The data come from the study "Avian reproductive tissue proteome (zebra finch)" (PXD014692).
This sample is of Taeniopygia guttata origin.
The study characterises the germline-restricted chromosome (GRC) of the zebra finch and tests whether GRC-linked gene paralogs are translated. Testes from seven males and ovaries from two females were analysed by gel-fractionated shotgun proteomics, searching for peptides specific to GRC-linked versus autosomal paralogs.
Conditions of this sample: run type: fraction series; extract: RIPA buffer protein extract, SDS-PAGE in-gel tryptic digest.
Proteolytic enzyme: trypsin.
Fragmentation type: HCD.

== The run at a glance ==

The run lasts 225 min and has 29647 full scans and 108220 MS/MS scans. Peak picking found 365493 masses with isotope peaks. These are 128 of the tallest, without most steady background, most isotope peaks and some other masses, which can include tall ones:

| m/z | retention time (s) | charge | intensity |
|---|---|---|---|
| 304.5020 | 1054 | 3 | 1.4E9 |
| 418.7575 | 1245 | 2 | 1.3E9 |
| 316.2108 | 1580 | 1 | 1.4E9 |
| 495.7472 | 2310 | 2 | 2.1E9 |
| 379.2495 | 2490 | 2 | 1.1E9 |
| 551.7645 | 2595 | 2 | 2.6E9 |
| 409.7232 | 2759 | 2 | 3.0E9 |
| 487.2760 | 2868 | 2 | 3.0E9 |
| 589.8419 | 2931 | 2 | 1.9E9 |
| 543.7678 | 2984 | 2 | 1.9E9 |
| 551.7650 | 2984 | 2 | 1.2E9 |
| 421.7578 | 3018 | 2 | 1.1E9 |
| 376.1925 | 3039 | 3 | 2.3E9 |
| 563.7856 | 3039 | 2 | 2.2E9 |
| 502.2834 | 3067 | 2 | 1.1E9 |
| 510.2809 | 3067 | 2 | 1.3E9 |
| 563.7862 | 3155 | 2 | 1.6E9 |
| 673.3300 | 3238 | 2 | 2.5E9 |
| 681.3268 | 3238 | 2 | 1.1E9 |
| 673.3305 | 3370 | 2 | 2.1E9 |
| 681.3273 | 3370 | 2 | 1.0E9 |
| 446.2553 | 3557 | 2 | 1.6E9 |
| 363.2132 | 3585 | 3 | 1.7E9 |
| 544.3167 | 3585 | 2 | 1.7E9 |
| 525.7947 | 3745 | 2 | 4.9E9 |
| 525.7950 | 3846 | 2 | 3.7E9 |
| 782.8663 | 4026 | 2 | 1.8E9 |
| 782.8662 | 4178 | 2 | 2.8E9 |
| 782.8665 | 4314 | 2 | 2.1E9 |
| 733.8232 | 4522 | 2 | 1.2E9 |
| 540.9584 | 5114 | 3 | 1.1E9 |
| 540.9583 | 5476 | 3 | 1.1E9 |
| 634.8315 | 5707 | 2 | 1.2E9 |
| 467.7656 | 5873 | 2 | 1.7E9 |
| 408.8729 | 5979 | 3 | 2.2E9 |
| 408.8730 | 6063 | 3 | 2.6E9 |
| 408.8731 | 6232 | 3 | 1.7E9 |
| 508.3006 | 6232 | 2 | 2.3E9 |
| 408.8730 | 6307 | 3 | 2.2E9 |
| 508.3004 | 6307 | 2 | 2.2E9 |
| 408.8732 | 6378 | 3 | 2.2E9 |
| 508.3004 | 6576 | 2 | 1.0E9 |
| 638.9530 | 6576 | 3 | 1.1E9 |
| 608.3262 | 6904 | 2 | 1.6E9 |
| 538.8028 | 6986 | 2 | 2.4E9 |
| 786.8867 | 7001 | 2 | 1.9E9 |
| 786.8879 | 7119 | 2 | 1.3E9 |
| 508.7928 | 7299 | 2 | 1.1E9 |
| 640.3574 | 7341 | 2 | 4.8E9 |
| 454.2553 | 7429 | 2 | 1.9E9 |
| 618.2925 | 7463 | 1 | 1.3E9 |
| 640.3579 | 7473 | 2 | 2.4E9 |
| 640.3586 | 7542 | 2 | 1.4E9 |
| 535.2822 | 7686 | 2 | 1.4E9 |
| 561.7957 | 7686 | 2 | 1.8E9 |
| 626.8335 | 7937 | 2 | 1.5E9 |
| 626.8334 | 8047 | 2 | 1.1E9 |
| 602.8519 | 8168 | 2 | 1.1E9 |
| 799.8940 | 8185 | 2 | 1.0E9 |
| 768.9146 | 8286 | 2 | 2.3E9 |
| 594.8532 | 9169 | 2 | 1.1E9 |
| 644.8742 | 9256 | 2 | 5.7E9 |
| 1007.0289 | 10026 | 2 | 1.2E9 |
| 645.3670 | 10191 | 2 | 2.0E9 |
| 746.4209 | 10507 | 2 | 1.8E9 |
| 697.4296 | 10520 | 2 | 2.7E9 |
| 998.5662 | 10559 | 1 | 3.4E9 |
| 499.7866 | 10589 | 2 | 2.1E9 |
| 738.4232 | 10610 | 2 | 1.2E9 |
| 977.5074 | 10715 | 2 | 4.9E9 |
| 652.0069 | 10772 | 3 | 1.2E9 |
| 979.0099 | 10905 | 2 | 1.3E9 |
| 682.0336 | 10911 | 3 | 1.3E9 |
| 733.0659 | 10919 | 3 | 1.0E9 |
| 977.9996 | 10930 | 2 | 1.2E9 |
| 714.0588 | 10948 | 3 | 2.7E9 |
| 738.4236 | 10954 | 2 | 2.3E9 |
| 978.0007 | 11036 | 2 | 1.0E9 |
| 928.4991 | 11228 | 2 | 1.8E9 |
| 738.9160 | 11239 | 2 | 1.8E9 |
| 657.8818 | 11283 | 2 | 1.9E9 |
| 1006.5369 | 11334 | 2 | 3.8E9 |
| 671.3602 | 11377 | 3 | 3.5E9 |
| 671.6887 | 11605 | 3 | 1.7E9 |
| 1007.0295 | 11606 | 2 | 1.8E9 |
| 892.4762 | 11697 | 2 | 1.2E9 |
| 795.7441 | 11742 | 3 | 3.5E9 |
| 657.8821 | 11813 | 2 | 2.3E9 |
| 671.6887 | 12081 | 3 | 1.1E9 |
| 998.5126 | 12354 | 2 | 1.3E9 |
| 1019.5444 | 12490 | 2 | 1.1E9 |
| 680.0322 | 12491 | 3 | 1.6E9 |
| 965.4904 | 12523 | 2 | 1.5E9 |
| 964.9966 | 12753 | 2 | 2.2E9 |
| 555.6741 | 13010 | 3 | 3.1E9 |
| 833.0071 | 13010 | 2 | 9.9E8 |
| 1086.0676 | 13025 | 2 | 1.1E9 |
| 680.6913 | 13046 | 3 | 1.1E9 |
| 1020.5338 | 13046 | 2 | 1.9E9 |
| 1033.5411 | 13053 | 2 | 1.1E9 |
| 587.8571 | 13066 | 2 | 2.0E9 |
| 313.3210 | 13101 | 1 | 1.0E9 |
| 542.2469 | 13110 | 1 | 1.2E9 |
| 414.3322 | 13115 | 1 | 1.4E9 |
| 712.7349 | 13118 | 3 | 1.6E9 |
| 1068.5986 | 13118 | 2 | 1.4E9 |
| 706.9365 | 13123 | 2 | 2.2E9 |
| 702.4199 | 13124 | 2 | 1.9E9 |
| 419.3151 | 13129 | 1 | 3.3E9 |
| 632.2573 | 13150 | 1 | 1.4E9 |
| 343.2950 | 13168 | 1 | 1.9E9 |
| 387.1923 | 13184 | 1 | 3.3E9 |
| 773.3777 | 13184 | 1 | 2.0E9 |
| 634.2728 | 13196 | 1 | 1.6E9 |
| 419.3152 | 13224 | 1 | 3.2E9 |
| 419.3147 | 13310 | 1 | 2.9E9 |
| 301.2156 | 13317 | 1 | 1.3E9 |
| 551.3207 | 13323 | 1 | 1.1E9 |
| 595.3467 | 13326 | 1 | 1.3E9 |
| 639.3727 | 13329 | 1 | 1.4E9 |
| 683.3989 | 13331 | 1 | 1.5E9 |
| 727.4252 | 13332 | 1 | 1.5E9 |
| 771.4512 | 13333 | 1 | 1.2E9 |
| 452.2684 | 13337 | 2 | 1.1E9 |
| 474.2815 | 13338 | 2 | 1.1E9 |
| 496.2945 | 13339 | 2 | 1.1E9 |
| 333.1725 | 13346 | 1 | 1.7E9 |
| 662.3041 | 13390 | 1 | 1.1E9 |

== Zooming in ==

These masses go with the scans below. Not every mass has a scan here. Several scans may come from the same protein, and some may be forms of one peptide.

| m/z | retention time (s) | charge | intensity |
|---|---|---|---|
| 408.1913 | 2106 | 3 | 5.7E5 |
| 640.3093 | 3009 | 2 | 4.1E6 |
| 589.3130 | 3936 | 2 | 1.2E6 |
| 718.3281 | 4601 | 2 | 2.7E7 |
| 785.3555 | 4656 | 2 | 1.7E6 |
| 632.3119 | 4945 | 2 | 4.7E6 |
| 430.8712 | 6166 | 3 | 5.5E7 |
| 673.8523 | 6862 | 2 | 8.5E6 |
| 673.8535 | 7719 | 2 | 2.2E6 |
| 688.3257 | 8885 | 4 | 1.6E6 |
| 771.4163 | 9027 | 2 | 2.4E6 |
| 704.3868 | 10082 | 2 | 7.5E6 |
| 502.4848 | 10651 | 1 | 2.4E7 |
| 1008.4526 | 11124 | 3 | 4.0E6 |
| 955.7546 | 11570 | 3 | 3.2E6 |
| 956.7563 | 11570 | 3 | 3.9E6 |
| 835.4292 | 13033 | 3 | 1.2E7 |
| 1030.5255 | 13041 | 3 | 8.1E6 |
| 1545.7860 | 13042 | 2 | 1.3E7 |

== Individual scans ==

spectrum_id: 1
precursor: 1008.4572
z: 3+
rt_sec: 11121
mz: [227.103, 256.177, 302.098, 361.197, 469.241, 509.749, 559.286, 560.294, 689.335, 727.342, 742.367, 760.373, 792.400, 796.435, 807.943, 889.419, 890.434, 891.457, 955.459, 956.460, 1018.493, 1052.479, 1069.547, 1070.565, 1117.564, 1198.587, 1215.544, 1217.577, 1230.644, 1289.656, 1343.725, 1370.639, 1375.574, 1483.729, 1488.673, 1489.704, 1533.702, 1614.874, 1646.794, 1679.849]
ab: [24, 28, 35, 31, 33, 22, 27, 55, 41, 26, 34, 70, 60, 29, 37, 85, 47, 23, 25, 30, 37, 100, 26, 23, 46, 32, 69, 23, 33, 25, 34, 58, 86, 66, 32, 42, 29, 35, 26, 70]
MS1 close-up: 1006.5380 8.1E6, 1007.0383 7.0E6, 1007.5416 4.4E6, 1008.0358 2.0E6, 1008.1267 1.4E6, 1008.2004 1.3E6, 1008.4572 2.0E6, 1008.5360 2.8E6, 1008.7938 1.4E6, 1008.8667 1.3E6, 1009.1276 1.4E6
Proposed peptides:
  RVPDLSQC[+57.0215]LEGDYLC[+57.0215]YYEAEAQWR with an M+2 precursor: very strong
Protein: NADH dehydrogenase [ubiquinone] 1 beta subcomplex subunit 10 (H0Z8I4)
Ion assignments: 256.18 b2, 302.10 int(EGD), 361.20 y2, 560.29 y4, 689.34 y5, 742.37 y6-18, 760.37 y6, 796.44 b7, 889.42 y7, 956.46 b8, 1052.48 y8, 1069.55 b9, 1198.59 b10, 1215.54 y9, 1370.64 b12, 1375.57 y10, 1488.67 y11, 1533.70 b13, 1646.79 b14

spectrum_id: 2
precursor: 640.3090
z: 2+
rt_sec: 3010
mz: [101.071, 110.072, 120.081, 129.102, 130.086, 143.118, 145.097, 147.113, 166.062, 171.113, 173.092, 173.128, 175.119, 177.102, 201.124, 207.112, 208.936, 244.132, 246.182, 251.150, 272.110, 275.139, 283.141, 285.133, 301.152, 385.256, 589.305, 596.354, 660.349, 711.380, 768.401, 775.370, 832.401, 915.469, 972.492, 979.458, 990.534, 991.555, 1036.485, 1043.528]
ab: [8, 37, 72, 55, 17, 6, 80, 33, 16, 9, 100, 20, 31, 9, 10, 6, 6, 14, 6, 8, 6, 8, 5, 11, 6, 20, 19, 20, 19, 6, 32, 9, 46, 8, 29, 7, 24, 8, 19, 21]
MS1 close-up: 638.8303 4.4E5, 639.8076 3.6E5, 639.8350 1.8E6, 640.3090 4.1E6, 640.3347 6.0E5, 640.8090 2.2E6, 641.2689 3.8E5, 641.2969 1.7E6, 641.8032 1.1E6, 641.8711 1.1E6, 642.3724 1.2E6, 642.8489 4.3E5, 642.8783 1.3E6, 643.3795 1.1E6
Proposed peptides:
  TAAGFGDAGM[+15.9949]PIR: very strong
Protein: Chromosome 19 open reading frame 12 (LOC115496888, H0ZF75)
Ion assignments: 120.08 imm. F, 145.10 a2, 173.09 b2, 175.12 y1, 244.13 b3, 283.14 b4-18, 301.15 b4, 385.26 y3, 589.31 y5, 596.35 y6-64, 660.35 y6, 711.38 y7-64, 768.40 y8-64, 775.37 y7, 832.40 y8, 915.47 y9-64, 972.49 y10-64, 979.46 y9, 1036.49 y10, 1043.53 y11-64

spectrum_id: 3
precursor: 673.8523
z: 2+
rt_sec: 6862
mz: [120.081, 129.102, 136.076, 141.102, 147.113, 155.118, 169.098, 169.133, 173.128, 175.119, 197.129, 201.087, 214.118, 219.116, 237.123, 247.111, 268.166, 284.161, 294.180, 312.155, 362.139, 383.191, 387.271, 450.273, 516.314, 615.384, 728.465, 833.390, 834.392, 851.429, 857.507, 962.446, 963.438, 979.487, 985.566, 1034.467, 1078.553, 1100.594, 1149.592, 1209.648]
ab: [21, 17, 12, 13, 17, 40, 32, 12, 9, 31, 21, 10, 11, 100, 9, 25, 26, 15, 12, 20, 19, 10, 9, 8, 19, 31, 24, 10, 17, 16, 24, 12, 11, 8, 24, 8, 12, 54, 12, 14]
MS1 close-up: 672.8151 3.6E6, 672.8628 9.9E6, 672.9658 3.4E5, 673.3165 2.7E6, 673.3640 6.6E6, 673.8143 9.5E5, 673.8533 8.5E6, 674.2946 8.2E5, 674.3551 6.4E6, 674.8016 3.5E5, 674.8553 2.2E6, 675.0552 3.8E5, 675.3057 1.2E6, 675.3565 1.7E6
Proposed peptides:
  M[+15.9949]VDQEIVEIVR: very strong
Protein: NADH dehydrogenase [ubiquinone] 1 beta subcomplex subunit 10 (H0Z8I4)
Ion assignments: 175.12 y1, 219.12 a2, 247.11 b2, 362.14 b3, 387.27 y3, 516.31 y4, 615.38 y5, 728.47 y6, 857.51 y7, 985.57 y8, 1100.59 y9

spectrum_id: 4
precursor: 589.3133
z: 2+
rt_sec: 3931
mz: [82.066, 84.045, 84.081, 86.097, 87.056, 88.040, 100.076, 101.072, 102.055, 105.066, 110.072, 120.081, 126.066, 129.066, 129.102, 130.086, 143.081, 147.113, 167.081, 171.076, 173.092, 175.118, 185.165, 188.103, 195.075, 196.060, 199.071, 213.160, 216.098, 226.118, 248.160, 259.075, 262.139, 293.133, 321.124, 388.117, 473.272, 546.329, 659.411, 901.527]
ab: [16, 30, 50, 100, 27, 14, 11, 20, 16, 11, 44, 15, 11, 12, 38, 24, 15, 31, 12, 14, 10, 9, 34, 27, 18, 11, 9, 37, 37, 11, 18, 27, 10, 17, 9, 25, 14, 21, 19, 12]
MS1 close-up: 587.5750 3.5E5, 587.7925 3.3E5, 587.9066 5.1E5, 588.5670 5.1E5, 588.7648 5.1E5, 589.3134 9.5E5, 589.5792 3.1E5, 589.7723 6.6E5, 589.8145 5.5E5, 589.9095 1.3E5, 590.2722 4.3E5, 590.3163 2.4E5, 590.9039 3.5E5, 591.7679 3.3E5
Proposed peptides:
  EM[+15.9949]ELLAQVTK: very strong
Protein: NADH dehydrogenase [ubiquinone] 1 beta subcomplex subunit 10 (H0Z8I4)
Ion assignments: 84.05 imm. E-18, 84.08 imm. K-17, 86.10 imm. L/I, 101.07 imm. Q, 102.06 a1, 129.10 y1-18, 130.09 y1-17, 147.11 y1, 248.16 y2, 259.08 b2-18, 388.12 b3-18, 546.33 y5, 659.41 y6, 901.53 y8

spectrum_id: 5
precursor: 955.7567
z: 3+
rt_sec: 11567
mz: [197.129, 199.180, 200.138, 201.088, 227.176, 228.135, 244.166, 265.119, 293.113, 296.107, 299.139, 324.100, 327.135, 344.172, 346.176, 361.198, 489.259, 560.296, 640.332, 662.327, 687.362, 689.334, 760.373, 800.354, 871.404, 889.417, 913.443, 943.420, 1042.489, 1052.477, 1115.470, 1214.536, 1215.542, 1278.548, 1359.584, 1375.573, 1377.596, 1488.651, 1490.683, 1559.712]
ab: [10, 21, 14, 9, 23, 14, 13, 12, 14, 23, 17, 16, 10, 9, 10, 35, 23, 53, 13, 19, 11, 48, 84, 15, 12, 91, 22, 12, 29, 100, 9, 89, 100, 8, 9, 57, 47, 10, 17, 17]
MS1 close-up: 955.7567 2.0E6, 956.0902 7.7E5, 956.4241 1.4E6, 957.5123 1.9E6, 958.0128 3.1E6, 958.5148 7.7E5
Proposed peptides:
  VPDLSQC[+57.0215]LEGDYLC[+57.0215]YYEAEAQWR: very strong
Protein: NADH dehydrogenase [ubiquinone] 1 beta subcomplex subunit 10 (H0Z8I4)
Ion assignments: 197.13 b2, 201.09 int(EA), 265.12 int(YE-28), 293.11 int(YE), 296.11 int(C[+57.0215]Y-28), 299.14 int(YY-28), 324.10 int(C[+57.0215]Y), 327.14 int(YY), 344.17 y2-17, 361.20 y2, 489.26 y3, 560.30 y4, 640.33 b6, 689.33 y5, 760.37 y6, 800.35 b7, 871.40 y7-18, 889.42 y7, 913.44 b8, 1042.49 b9, 1052.48 y8, 1214.54 b11, 1215.54 y9, 1359.58 b12-18, 1375.57 y10, 1377.60 b12, 1488.65 y11, 1490.68 b13

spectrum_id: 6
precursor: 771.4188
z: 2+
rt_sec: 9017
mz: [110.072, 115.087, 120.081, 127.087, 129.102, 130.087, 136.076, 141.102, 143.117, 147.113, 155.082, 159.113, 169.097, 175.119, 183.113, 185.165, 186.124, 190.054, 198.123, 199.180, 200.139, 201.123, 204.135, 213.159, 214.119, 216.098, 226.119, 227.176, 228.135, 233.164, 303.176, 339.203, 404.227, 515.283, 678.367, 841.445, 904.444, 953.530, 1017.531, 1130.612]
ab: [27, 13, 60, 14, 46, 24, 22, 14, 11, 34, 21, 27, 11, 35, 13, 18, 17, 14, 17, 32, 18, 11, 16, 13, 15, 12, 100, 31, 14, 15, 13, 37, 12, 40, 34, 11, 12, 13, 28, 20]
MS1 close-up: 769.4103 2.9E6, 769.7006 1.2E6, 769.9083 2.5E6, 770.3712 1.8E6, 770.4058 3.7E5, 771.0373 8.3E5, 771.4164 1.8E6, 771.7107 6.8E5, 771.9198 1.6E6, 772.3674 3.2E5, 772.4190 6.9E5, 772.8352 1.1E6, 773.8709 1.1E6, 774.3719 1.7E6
Proposed peptides:
  SVPQILM[+15.9949]ELPAAEK: strong
Protein: Chromosome 19 open reading frame 12 (LOC115496888, H0ZF75)
Ion assignments: 129.10 y1-18, 130.09 y1-17, 147.11 y1, 159.11 a2, 169.10 b2-18, 339.20 int(PQI), 515.28 y5, 678.37 y12^2, 904.44 y8, 953.53 y9-64, 1017.53 y9, 1130.61 y10

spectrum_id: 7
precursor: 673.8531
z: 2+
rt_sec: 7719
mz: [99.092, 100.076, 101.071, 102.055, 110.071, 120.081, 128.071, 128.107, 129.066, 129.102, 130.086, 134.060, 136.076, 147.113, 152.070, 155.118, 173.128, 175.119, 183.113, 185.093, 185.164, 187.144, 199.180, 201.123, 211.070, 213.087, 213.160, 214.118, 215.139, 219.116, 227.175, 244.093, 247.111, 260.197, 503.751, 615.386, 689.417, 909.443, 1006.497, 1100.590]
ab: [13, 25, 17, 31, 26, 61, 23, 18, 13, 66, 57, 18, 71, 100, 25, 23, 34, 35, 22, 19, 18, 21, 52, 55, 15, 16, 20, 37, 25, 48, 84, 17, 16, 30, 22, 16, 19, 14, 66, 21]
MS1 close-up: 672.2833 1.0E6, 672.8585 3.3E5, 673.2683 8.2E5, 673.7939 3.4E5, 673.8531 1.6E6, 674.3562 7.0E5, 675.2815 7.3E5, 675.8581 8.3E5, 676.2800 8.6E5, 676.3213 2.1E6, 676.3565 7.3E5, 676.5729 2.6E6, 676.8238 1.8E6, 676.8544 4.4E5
Same precursor as scan 3, but 14 min later. Shared peaks include that scan's b2, y1, y5 and y9.
Proposed peptides:
  M[+15.9949]VDQEIVEIVR: strong
Protein: NADH dehydrogenase [ubiquinone] 1 beta subcomplex subunit 10 (H0Z8I4)
Ion assignments: 101.07 imm. Q, 102.06 imm. E, 175.12 y1, 183.11 b2-64, 219.12 a2, 247.11 b2, 615.39 y5, 1100.59 y9

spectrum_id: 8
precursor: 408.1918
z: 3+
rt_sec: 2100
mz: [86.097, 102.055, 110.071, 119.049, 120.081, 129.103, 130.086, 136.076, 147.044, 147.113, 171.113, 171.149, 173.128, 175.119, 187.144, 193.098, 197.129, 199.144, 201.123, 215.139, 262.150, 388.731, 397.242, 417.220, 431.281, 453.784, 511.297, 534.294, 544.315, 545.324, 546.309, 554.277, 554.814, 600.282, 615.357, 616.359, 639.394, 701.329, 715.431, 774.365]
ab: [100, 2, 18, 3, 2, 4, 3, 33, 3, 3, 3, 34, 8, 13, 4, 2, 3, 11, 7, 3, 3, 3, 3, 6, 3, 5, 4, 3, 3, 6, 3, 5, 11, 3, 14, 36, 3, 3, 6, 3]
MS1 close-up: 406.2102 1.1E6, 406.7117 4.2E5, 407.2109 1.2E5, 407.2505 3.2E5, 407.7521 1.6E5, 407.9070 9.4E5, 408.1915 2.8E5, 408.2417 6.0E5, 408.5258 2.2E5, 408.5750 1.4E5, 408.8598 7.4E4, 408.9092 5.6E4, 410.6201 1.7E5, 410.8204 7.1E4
Proposed peptides:
  YGDLGYHGNAR: strong
Protein: NADH dehydrogenase [ubiquinone] 1 beta subcomplex subunit 10 (H0Z8I4)
Ion assignments: 86.10 imm. L/I, 110.07 imm. H, 136.08 imm. Y, 171.11 int(LG), 175.12 y1, 193.10 a2, 417.22 y4, 554.28 y5, 774.37 y7

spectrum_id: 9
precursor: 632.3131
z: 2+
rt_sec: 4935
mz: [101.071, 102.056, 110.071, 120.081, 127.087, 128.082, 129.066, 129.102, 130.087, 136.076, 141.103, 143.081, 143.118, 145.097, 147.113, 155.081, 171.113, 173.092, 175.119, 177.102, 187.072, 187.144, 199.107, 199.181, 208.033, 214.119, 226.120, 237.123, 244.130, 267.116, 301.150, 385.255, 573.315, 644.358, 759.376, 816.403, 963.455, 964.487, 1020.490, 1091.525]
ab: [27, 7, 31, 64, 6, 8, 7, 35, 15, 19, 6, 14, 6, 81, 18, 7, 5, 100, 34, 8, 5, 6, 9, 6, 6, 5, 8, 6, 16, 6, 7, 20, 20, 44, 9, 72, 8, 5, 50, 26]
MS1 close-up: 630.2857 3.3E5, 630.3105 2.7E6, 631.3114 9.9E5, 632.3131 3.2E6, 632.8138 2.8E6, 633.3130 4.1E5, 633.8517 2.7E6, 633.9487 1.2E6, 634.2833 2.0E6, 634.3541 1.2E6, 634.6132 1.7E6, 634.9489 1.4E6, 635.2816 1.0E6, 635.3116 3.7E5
Compared with scan 2, this peptide measures about 15.99 Da lighter. Recurring here: that scan's b2, b3, b4, y1 and y3. Moved by the same mass: scan 2's y5 to 573.32, y6 to 644.36, y7 to 759.38, y8 to 816.40, y9 to 963.46.
Proposed peptides:
  TAAGFGDAGMPIR: very strong
Protein: Chromosome 19 open reading frame 12 (LOC115496888, H0ZF75)
Ion assignments: 101.07 int(AG-28), 120.08 imm. F, 129.07 int(AG), 143.08 int(AA), 145.10 a2, 155.08 b2-18, 173.09 b2, 175.12 y1, 187.07 int(DA), 226.12 b3-18, 244.13 b3, 301.15 b4, 385.26 y3, 573.32 y5, 644.36 y6, 759.38 y7, 816.40 y8, 963.46 y9, 1020.49 y10, 1091.53 y11

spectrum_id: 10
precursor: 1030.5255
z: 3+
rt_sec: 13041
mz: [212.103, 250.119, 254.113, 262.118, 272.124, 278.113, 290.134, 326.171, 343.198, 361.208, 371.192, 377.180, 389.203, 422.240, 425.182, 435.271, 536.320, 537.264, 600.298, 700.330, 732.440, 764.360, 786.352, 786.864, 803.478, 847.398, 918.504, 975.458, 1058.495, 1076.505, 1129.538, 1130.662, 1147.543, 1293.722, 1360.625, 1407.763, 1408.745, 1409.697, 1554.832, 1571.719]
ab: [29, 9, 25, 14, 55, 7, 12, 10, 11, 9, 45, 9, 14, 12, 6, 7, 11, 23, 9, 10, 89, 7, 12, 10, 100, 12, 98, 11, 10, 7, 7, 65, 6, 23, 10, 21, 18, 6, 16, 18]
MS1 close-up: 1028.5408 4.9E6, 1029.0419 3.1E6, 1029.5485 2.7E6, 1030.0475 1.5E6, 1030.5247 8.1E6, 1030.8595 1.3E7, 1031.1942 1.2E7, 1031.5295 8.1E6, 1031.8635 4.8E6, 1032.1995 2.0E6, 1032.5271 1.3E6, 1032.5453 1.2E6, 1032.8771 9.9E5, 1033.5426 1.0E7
Proposed peptides:
  TTSVPNPIDYFQTAFNYVLDAPVTFIR: strong
Protein: NADH dehydrogenase [ubiquinone] 1 beta subcomplex subunit 10 (H0Z8I4)
Ion assignments: 212.10 int(PN), 250.12 int(NY-28), 262.12 int(FN), 272.12 b3-18, 278.11 int(NY), 290.13 b3, 326.17 int(PID), 361.21 a4, 371.19 b4-18, 377.18 int(FQT), 389.20 b4, 422.24 int(PNPI), 425.18 int(FNY), 435.27 y3, 536.32 y4, 537.26 int(PNPID), 600.30 b6, 700.33 int(PNPIDY), 732.44 y6, 764.36 int(PIDYFQ), 803.48 y7, 918.50 y8, 1130.66 y10, 1293.72 y11, 1407.76 y12, 1554.83 y13

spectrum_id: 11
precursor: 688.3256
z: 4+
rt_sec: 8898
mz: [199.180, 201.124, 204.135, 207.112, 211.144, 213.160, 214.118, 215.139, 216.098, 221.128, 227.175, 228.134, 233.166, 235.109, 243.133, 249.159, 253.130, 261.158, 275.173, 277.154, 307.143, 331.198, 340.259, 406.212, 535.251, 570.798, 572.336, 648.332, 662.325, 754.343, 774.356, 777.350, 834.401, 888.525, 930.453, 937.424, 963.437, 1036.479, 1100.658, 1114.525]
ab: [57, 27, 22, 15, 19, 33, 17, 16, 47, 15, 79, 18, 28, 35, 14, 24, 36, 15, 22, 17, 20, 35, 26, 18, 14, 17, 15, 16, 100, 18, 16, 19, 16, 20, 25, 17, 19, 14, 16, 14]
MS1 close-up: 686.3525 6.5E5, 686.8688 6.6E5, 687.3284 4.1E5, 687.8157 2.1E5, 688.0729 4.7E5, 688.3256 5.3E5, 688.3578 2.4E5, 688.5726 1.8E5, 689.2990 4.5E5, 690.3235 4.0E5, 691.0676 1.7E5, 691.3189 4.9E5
Proposed peptides:
  KPFPINHGETSDDSFLEDAIEVC[+57.0215]K with an M+2 precursor: moderate
  KPFPIN[+0.9840]HGETSDDSFLEDAIEVC[+57.0215]K with an M+1 precursor: very weak
The 1 Da shift has two readings: isotope or deamidation.
Protein: ubiquitinyl hydrolase 1 (UCHL3, A0A674HTH3)
Ion assignments, taking the likeliest candidate: 307.14 y2, 406.21 y3, 535.25 y4, 648.33 y5, 662.33 b12^2, 754.34 b14-18^2, 834.40 y7, 963.44 y8

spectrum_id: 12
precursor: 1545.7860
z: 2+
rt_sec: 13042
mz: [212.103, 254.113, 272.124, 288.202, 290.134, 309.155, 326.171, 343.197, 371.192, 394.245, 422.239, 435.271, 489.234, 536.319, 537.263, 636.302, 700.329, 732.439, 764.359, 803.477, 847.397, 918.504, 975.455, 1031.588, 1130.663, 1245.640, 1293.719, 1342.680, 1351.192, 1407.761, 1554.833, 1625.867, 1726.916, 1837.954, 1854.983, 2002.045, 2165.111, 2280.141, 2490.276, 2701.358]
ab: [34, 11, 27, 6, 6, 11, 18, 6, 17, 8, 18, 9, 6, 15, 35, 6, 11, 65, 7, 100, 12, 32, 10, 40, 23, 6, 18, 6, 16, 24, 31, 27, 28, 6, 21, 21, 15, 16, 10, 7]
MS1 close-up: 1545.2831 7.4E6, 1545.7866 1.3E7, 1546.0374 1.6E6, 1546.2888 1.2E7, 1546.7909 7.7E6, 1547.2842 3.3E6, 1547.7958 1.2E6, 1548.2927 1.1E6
Proposed peptides:
  TTSVPNPIDYFQTAFNYVLDAPVTFIR with an M+1 precursor: very strong
Protein: NADH dehydrogenase [ubiquinone] 1 beta subcomplex subunit 10 (H0Z8I4)
Ion assignments: 212.10 int(PN), 272.12 b3-18, 288.20 y2, 290.13 b3, 309.16 int(PNP), 326.17 int(PID), 371.19 b4-18, 422.24 int(PNPI), 435.27 y3, 489.23 int(PIDY), 536.32 y4, 537.26 int(PNPID), 636.30 int(PIDYF), 700.33 int(PNPIDY), 732.44 y6, 764.36 int(PIDYFQ), 803.48 y7, 918.50 y8, 1031.59 y9, 1130.66 y10, 1245.64 y21^2, 1293.72 y11, 1342.68 y23-17^2, 1351.19 y23^2, 1407.76 y12, 1554.83 y13, 1625.87 y14, 1726.92 y15, 1837.95 y16-17, 1854.98 y16, 2002.05 y17, 2165.11 y18, 2280.14 y19, 2490.28 y21, 2701.36 y23

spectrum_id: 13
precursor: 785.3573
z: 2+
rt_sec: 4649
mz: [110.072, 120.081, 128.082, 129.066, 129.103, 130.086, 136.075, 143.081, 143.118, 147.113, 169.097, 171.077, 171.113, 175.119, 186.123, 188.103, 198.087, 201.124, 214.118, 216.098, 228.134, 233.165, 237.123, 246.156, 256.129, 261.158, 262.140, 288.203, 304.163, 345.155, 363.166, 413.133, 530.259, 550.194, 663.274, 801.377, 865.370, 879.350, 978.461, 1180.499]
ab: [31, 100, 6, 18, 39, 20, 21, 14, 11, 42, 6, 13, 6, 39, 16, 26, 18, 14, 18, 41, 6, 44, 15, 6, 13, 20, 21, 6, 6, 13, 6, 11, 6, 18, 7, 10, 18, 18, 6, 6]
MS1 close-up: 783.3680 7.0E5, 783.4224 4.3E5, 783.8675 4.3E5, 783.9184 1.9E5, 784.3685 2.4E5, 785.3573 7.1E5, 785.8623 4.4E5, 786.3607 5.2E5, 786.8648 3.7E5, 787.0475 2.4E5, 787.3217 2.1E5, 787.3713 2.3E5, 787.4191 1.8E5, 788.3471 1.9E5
Proposed peptides:
  FLEDSLSM[+15.9949]TPEER: very strong
Protein: ubiquitinyl hydrolase 1 (UCHL3, A0A674HTH3)
Ion assignments: 120.08 imm. F, 175.12 y1, 233.17 a2, 261.16 b2, 304.16 y2, 530.26 y4, 801.38 y7-64, 865.37 y7, 978.46 y8, 1180.50 y10

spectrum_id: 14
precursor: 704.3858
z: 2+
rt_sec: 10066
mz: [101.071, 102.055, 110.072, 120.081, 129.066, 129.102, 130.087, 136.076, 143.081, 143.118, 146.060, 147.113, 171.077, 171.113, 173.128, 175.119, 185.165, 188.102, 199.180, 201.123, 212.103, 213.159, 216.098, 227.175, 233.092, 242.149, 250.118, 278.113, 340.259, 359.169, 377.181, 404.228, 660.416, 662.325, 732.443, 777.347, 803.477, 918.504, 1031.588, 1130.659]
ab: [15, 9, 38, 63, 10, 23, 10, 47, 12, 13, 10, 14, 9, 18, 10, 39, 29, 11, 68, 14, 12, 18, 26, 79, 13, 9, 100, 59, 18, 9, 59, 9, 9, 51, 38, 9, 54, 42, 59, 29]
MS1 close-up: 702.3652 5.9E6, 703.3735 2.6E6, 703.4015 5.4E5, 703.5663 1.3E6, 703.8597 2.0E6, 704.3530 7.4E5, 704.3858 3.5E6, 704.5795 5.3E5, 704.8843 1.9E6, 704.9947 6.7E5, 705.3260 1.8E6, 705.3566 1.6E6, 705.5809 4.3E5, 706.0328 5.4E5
Relative to scan 10, this peptide measures about 1681.80 Da lighter. Recurring here: scan 10's y6, y7, y8 and y10.
Proposed peptides:
  NYVLDAPVTFIR: very strong
Protein: NADH dehydrogenase [ubiquinone] 1 beta subcomplex subunit 10 (H0Z8I4)
Ion assignments: 120.08 imm. F, 136.08 imm. Y, 173.13 int(VT-28), 175.12 y1, 185.17 int(VL-28), 201.12 int(VT), 213.16 int(VL), 250.12 a2, 278.11 b2, 359.17 b3-18, 377.18 b3, 732.44 y6, 803.48 y7, 918.50 y8, 1031.59 y9, 1130.66 y10

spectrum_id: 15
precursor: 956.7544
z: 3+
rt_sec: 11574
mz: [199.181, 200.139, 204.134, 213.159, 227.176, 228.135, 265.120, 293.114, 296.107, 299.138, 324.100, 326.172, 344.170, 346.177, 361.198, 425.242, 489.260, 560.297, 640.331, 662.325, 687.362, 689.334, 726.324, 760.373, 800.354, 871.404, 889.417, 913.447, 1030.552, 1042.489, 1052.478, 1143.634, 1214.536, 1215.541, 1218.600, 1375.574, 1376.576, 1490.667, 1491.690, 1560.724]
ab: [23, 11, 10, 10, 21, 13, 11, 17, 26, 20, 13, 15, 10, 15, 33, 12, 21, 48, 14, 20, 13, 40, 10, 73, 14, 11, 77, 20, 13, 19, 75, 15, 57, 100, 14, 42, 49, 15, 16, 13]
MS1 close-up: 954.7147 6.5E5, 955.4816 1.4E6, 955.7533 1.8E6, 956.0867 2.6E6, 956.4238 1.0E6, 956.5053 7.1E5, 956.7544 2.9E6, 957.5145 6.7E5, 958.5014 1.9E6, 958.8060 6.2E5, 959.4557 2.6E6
Proposed peptides:
  VPDLSQC[+57.0215]LEGDYLC[+57.0215]YYEAEAQWR with an M+3 precursor: very strong
Protein: NADH dehydrogenase [ubiquinone] 1 beta subcomplex subunit 10 (H0Z8I4)
Ion assignments: 265.12 int(YE-28), 293.11 int(YE), 296.11 int(C[+57.0215]Y-28), 324.10 int(C[+57.0215]Y), 326.17 int(PDL), 344.17 y2-17, 361.20 y2, 425.24 b4, 489.26 y3, 560.30 y4, 640.33 b6, 689.33 y5, 760.37 y6, 800.35 b7, 871.40 y7-18, 889.42 y7, 913.45 b8, 1042.49 b9, 1052.48 y8, 1214.54 b11, 1215.54 y9, 1375.57 y10, 1376.58 y10 M+1, 1490.67 b13

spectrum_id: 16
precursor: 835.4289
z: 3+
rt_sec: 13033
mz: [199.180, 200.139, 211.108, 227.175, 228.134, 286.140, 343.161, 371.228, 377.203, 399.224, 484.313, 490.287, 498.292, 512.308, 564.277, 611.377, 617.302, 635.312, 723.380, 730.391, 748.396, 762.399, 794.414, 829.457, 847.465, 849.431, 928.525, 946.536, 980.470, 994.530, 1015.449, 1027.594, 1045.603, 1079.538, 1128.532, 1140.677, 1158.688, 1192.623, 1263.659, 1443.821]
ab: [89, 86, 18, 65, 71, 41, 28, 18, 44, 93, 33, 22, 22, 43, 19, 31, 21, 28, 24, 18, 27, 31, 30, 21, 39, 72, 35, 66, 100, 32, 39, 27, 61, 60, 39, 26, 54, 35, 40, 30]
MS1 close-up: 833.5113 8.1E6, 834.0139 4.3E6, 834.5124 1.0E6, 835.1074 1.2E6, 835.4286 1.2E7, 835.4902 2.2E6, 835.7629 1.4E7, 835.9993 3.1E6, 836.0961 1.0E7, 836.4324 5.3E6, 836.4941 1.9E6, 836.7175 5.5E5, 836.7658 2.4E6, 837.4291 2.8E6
Proposed peptides:
  NLDWTDAAQLIALVMSNSALTEK: very strong
Protein: Chromosome 19 open reading frame 12 (LOC115496888, H0ZF75)
Ion assignments: 199.18 int(LI-28), 200.14 a2, 211.11 b2-17, 227.18 int(LI), 228.13 b2, 343.16 b3, 377.20 y3, 490.29 y4, 762.40 y7, 849.43 y8, 980.47 y9, 1015.45 b9, 1079.54 y10, 1128.53 b10, 1192.62 y11, 1263.66 y12

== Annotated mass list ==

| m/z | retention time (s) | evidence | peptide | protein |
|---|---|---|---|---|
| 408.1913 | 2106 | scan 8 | YGDLGYHGNAR | NADH dehydrogenase [ubiquinone] 1 beta subcomplex subunit 10 (H0Z8I4) |
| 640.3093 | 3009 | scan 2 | TAAGFGDAGM[+15.9949]PIR | Chromosome 19 open reading frame 12 (H0ZF75) |
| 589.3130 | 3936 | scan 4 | EM[+15.9949]ELLAQVTK | NADH dehydrogenase [ubiquinone] 1 beta subcomplex subunit 10 (H0Z8I4) |
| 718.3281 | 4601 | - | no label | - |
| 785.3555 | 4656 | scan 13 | FLEDSLSM[+15.9949]TPEER | UCHL3 |
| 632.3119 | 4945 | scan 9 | TAAGFGDAGMPIR | Chromosome 19 open reading frame 12 (H0ZF75) |
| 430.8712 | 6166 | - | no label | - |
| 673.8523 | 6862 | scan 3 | M[+15.9949]VDQEIVEIVR | NADH dehydrogenase [ubiquinone] 1 beta subcomplex subunit 10 (H0Z8I4) |
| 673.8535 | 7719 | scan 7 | M[+15.9949]VDQEIVEIVR | NADH dehydrogenase [ubiquinone] 1 beta subcomplex subunit 10 (H0Z8I4) |
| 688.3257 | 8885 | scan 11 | KPFPINHGETSDDSFLEDAIEVC[+57.0215]K with an M+2 precursor (uncertain) | UCHL3 |
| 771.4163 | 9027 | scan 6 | SVPQILM[+15.9949]ELPAAEK | Chromosome 19 open reading frame 12 (H0ZF75) |
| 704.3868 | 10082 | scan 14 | NYVLDAPVTFIR | NADH dehydrogenase [ubiquinone] 1 beta subcomplex subunit 10 (H0Z8I4) |
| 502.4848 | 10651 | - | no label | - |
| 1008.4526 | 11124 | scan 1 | RVPDLSQC[+57.0215]LEGDYLC[+57.0215]YYEAEAQWR with an M+2 precursor | NADH dehydrogenase [ubiquinone] 1 beta subcomplex subunit 10 (H0Z8I4) |
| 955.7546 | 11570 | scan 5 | VPDLSQC[+57.0215]LEGDYLC[+57.0215]YYEAEAQWR | NADH dehydrogenase [ubiquinone] 1 beta subcomplex subunit 10 (H0Z8I4) |
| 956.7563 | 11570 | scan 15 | VPDLSQC[+57.0215]LEGDYLC[+57.0215]YYEAEAQWR with an M+3 precursor | NADH dehydrogenase [ubiquinone] 1 beta subcomplex subunit 10 (H0Z8I4) |
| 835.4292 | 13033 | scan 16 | NLDWTDAAQLIALVMSNSALTEK | Chromosome 19 open reading frame 12 (H0ZF75) |
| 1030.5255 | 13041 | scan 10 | TTSVPNPIDYFQTAFNYVLDAPVTFIR | NADH dehydrogenase [ubiquinone] 1 beta subcomplex subunit 10 (H0Z8I4) |
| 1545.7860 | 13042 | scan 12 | TTSVPNPIDYFQTAFNYVLDAPVTFIR with an M+1 precursor | NADH dehydrogenase [ubiquinone] 1 beta subcomplex subunit 10 (H0Z8I4) |

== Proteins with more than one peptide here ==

- Scans 1, 3, 4, 5, 7, 8, 10, 12, 14 and 15: 7 peptides of NADH dehydrogenase [ubiquinone] 1 beta subcomplex subunit 10 (H0Z8I4). These scans cover residues 23-49, 70-93, 97-107, 128-137 and 143-153 of its 174 residues.
- Scans 2, 6, 9 and 16: 3 peptides of Chromosome 19 open reading frame 12 (LOC115496888, H0ZF75). These scans cover residues 8-20, 87-100 and 113-135 of its 156 residues.
- Scans 11 and 13: 2 peptides of ubiquitinyl hydrolase 1 (UCHL3, A0A674HTH3). These scans cover residues 141-153 and 206-229 of its 249 residues.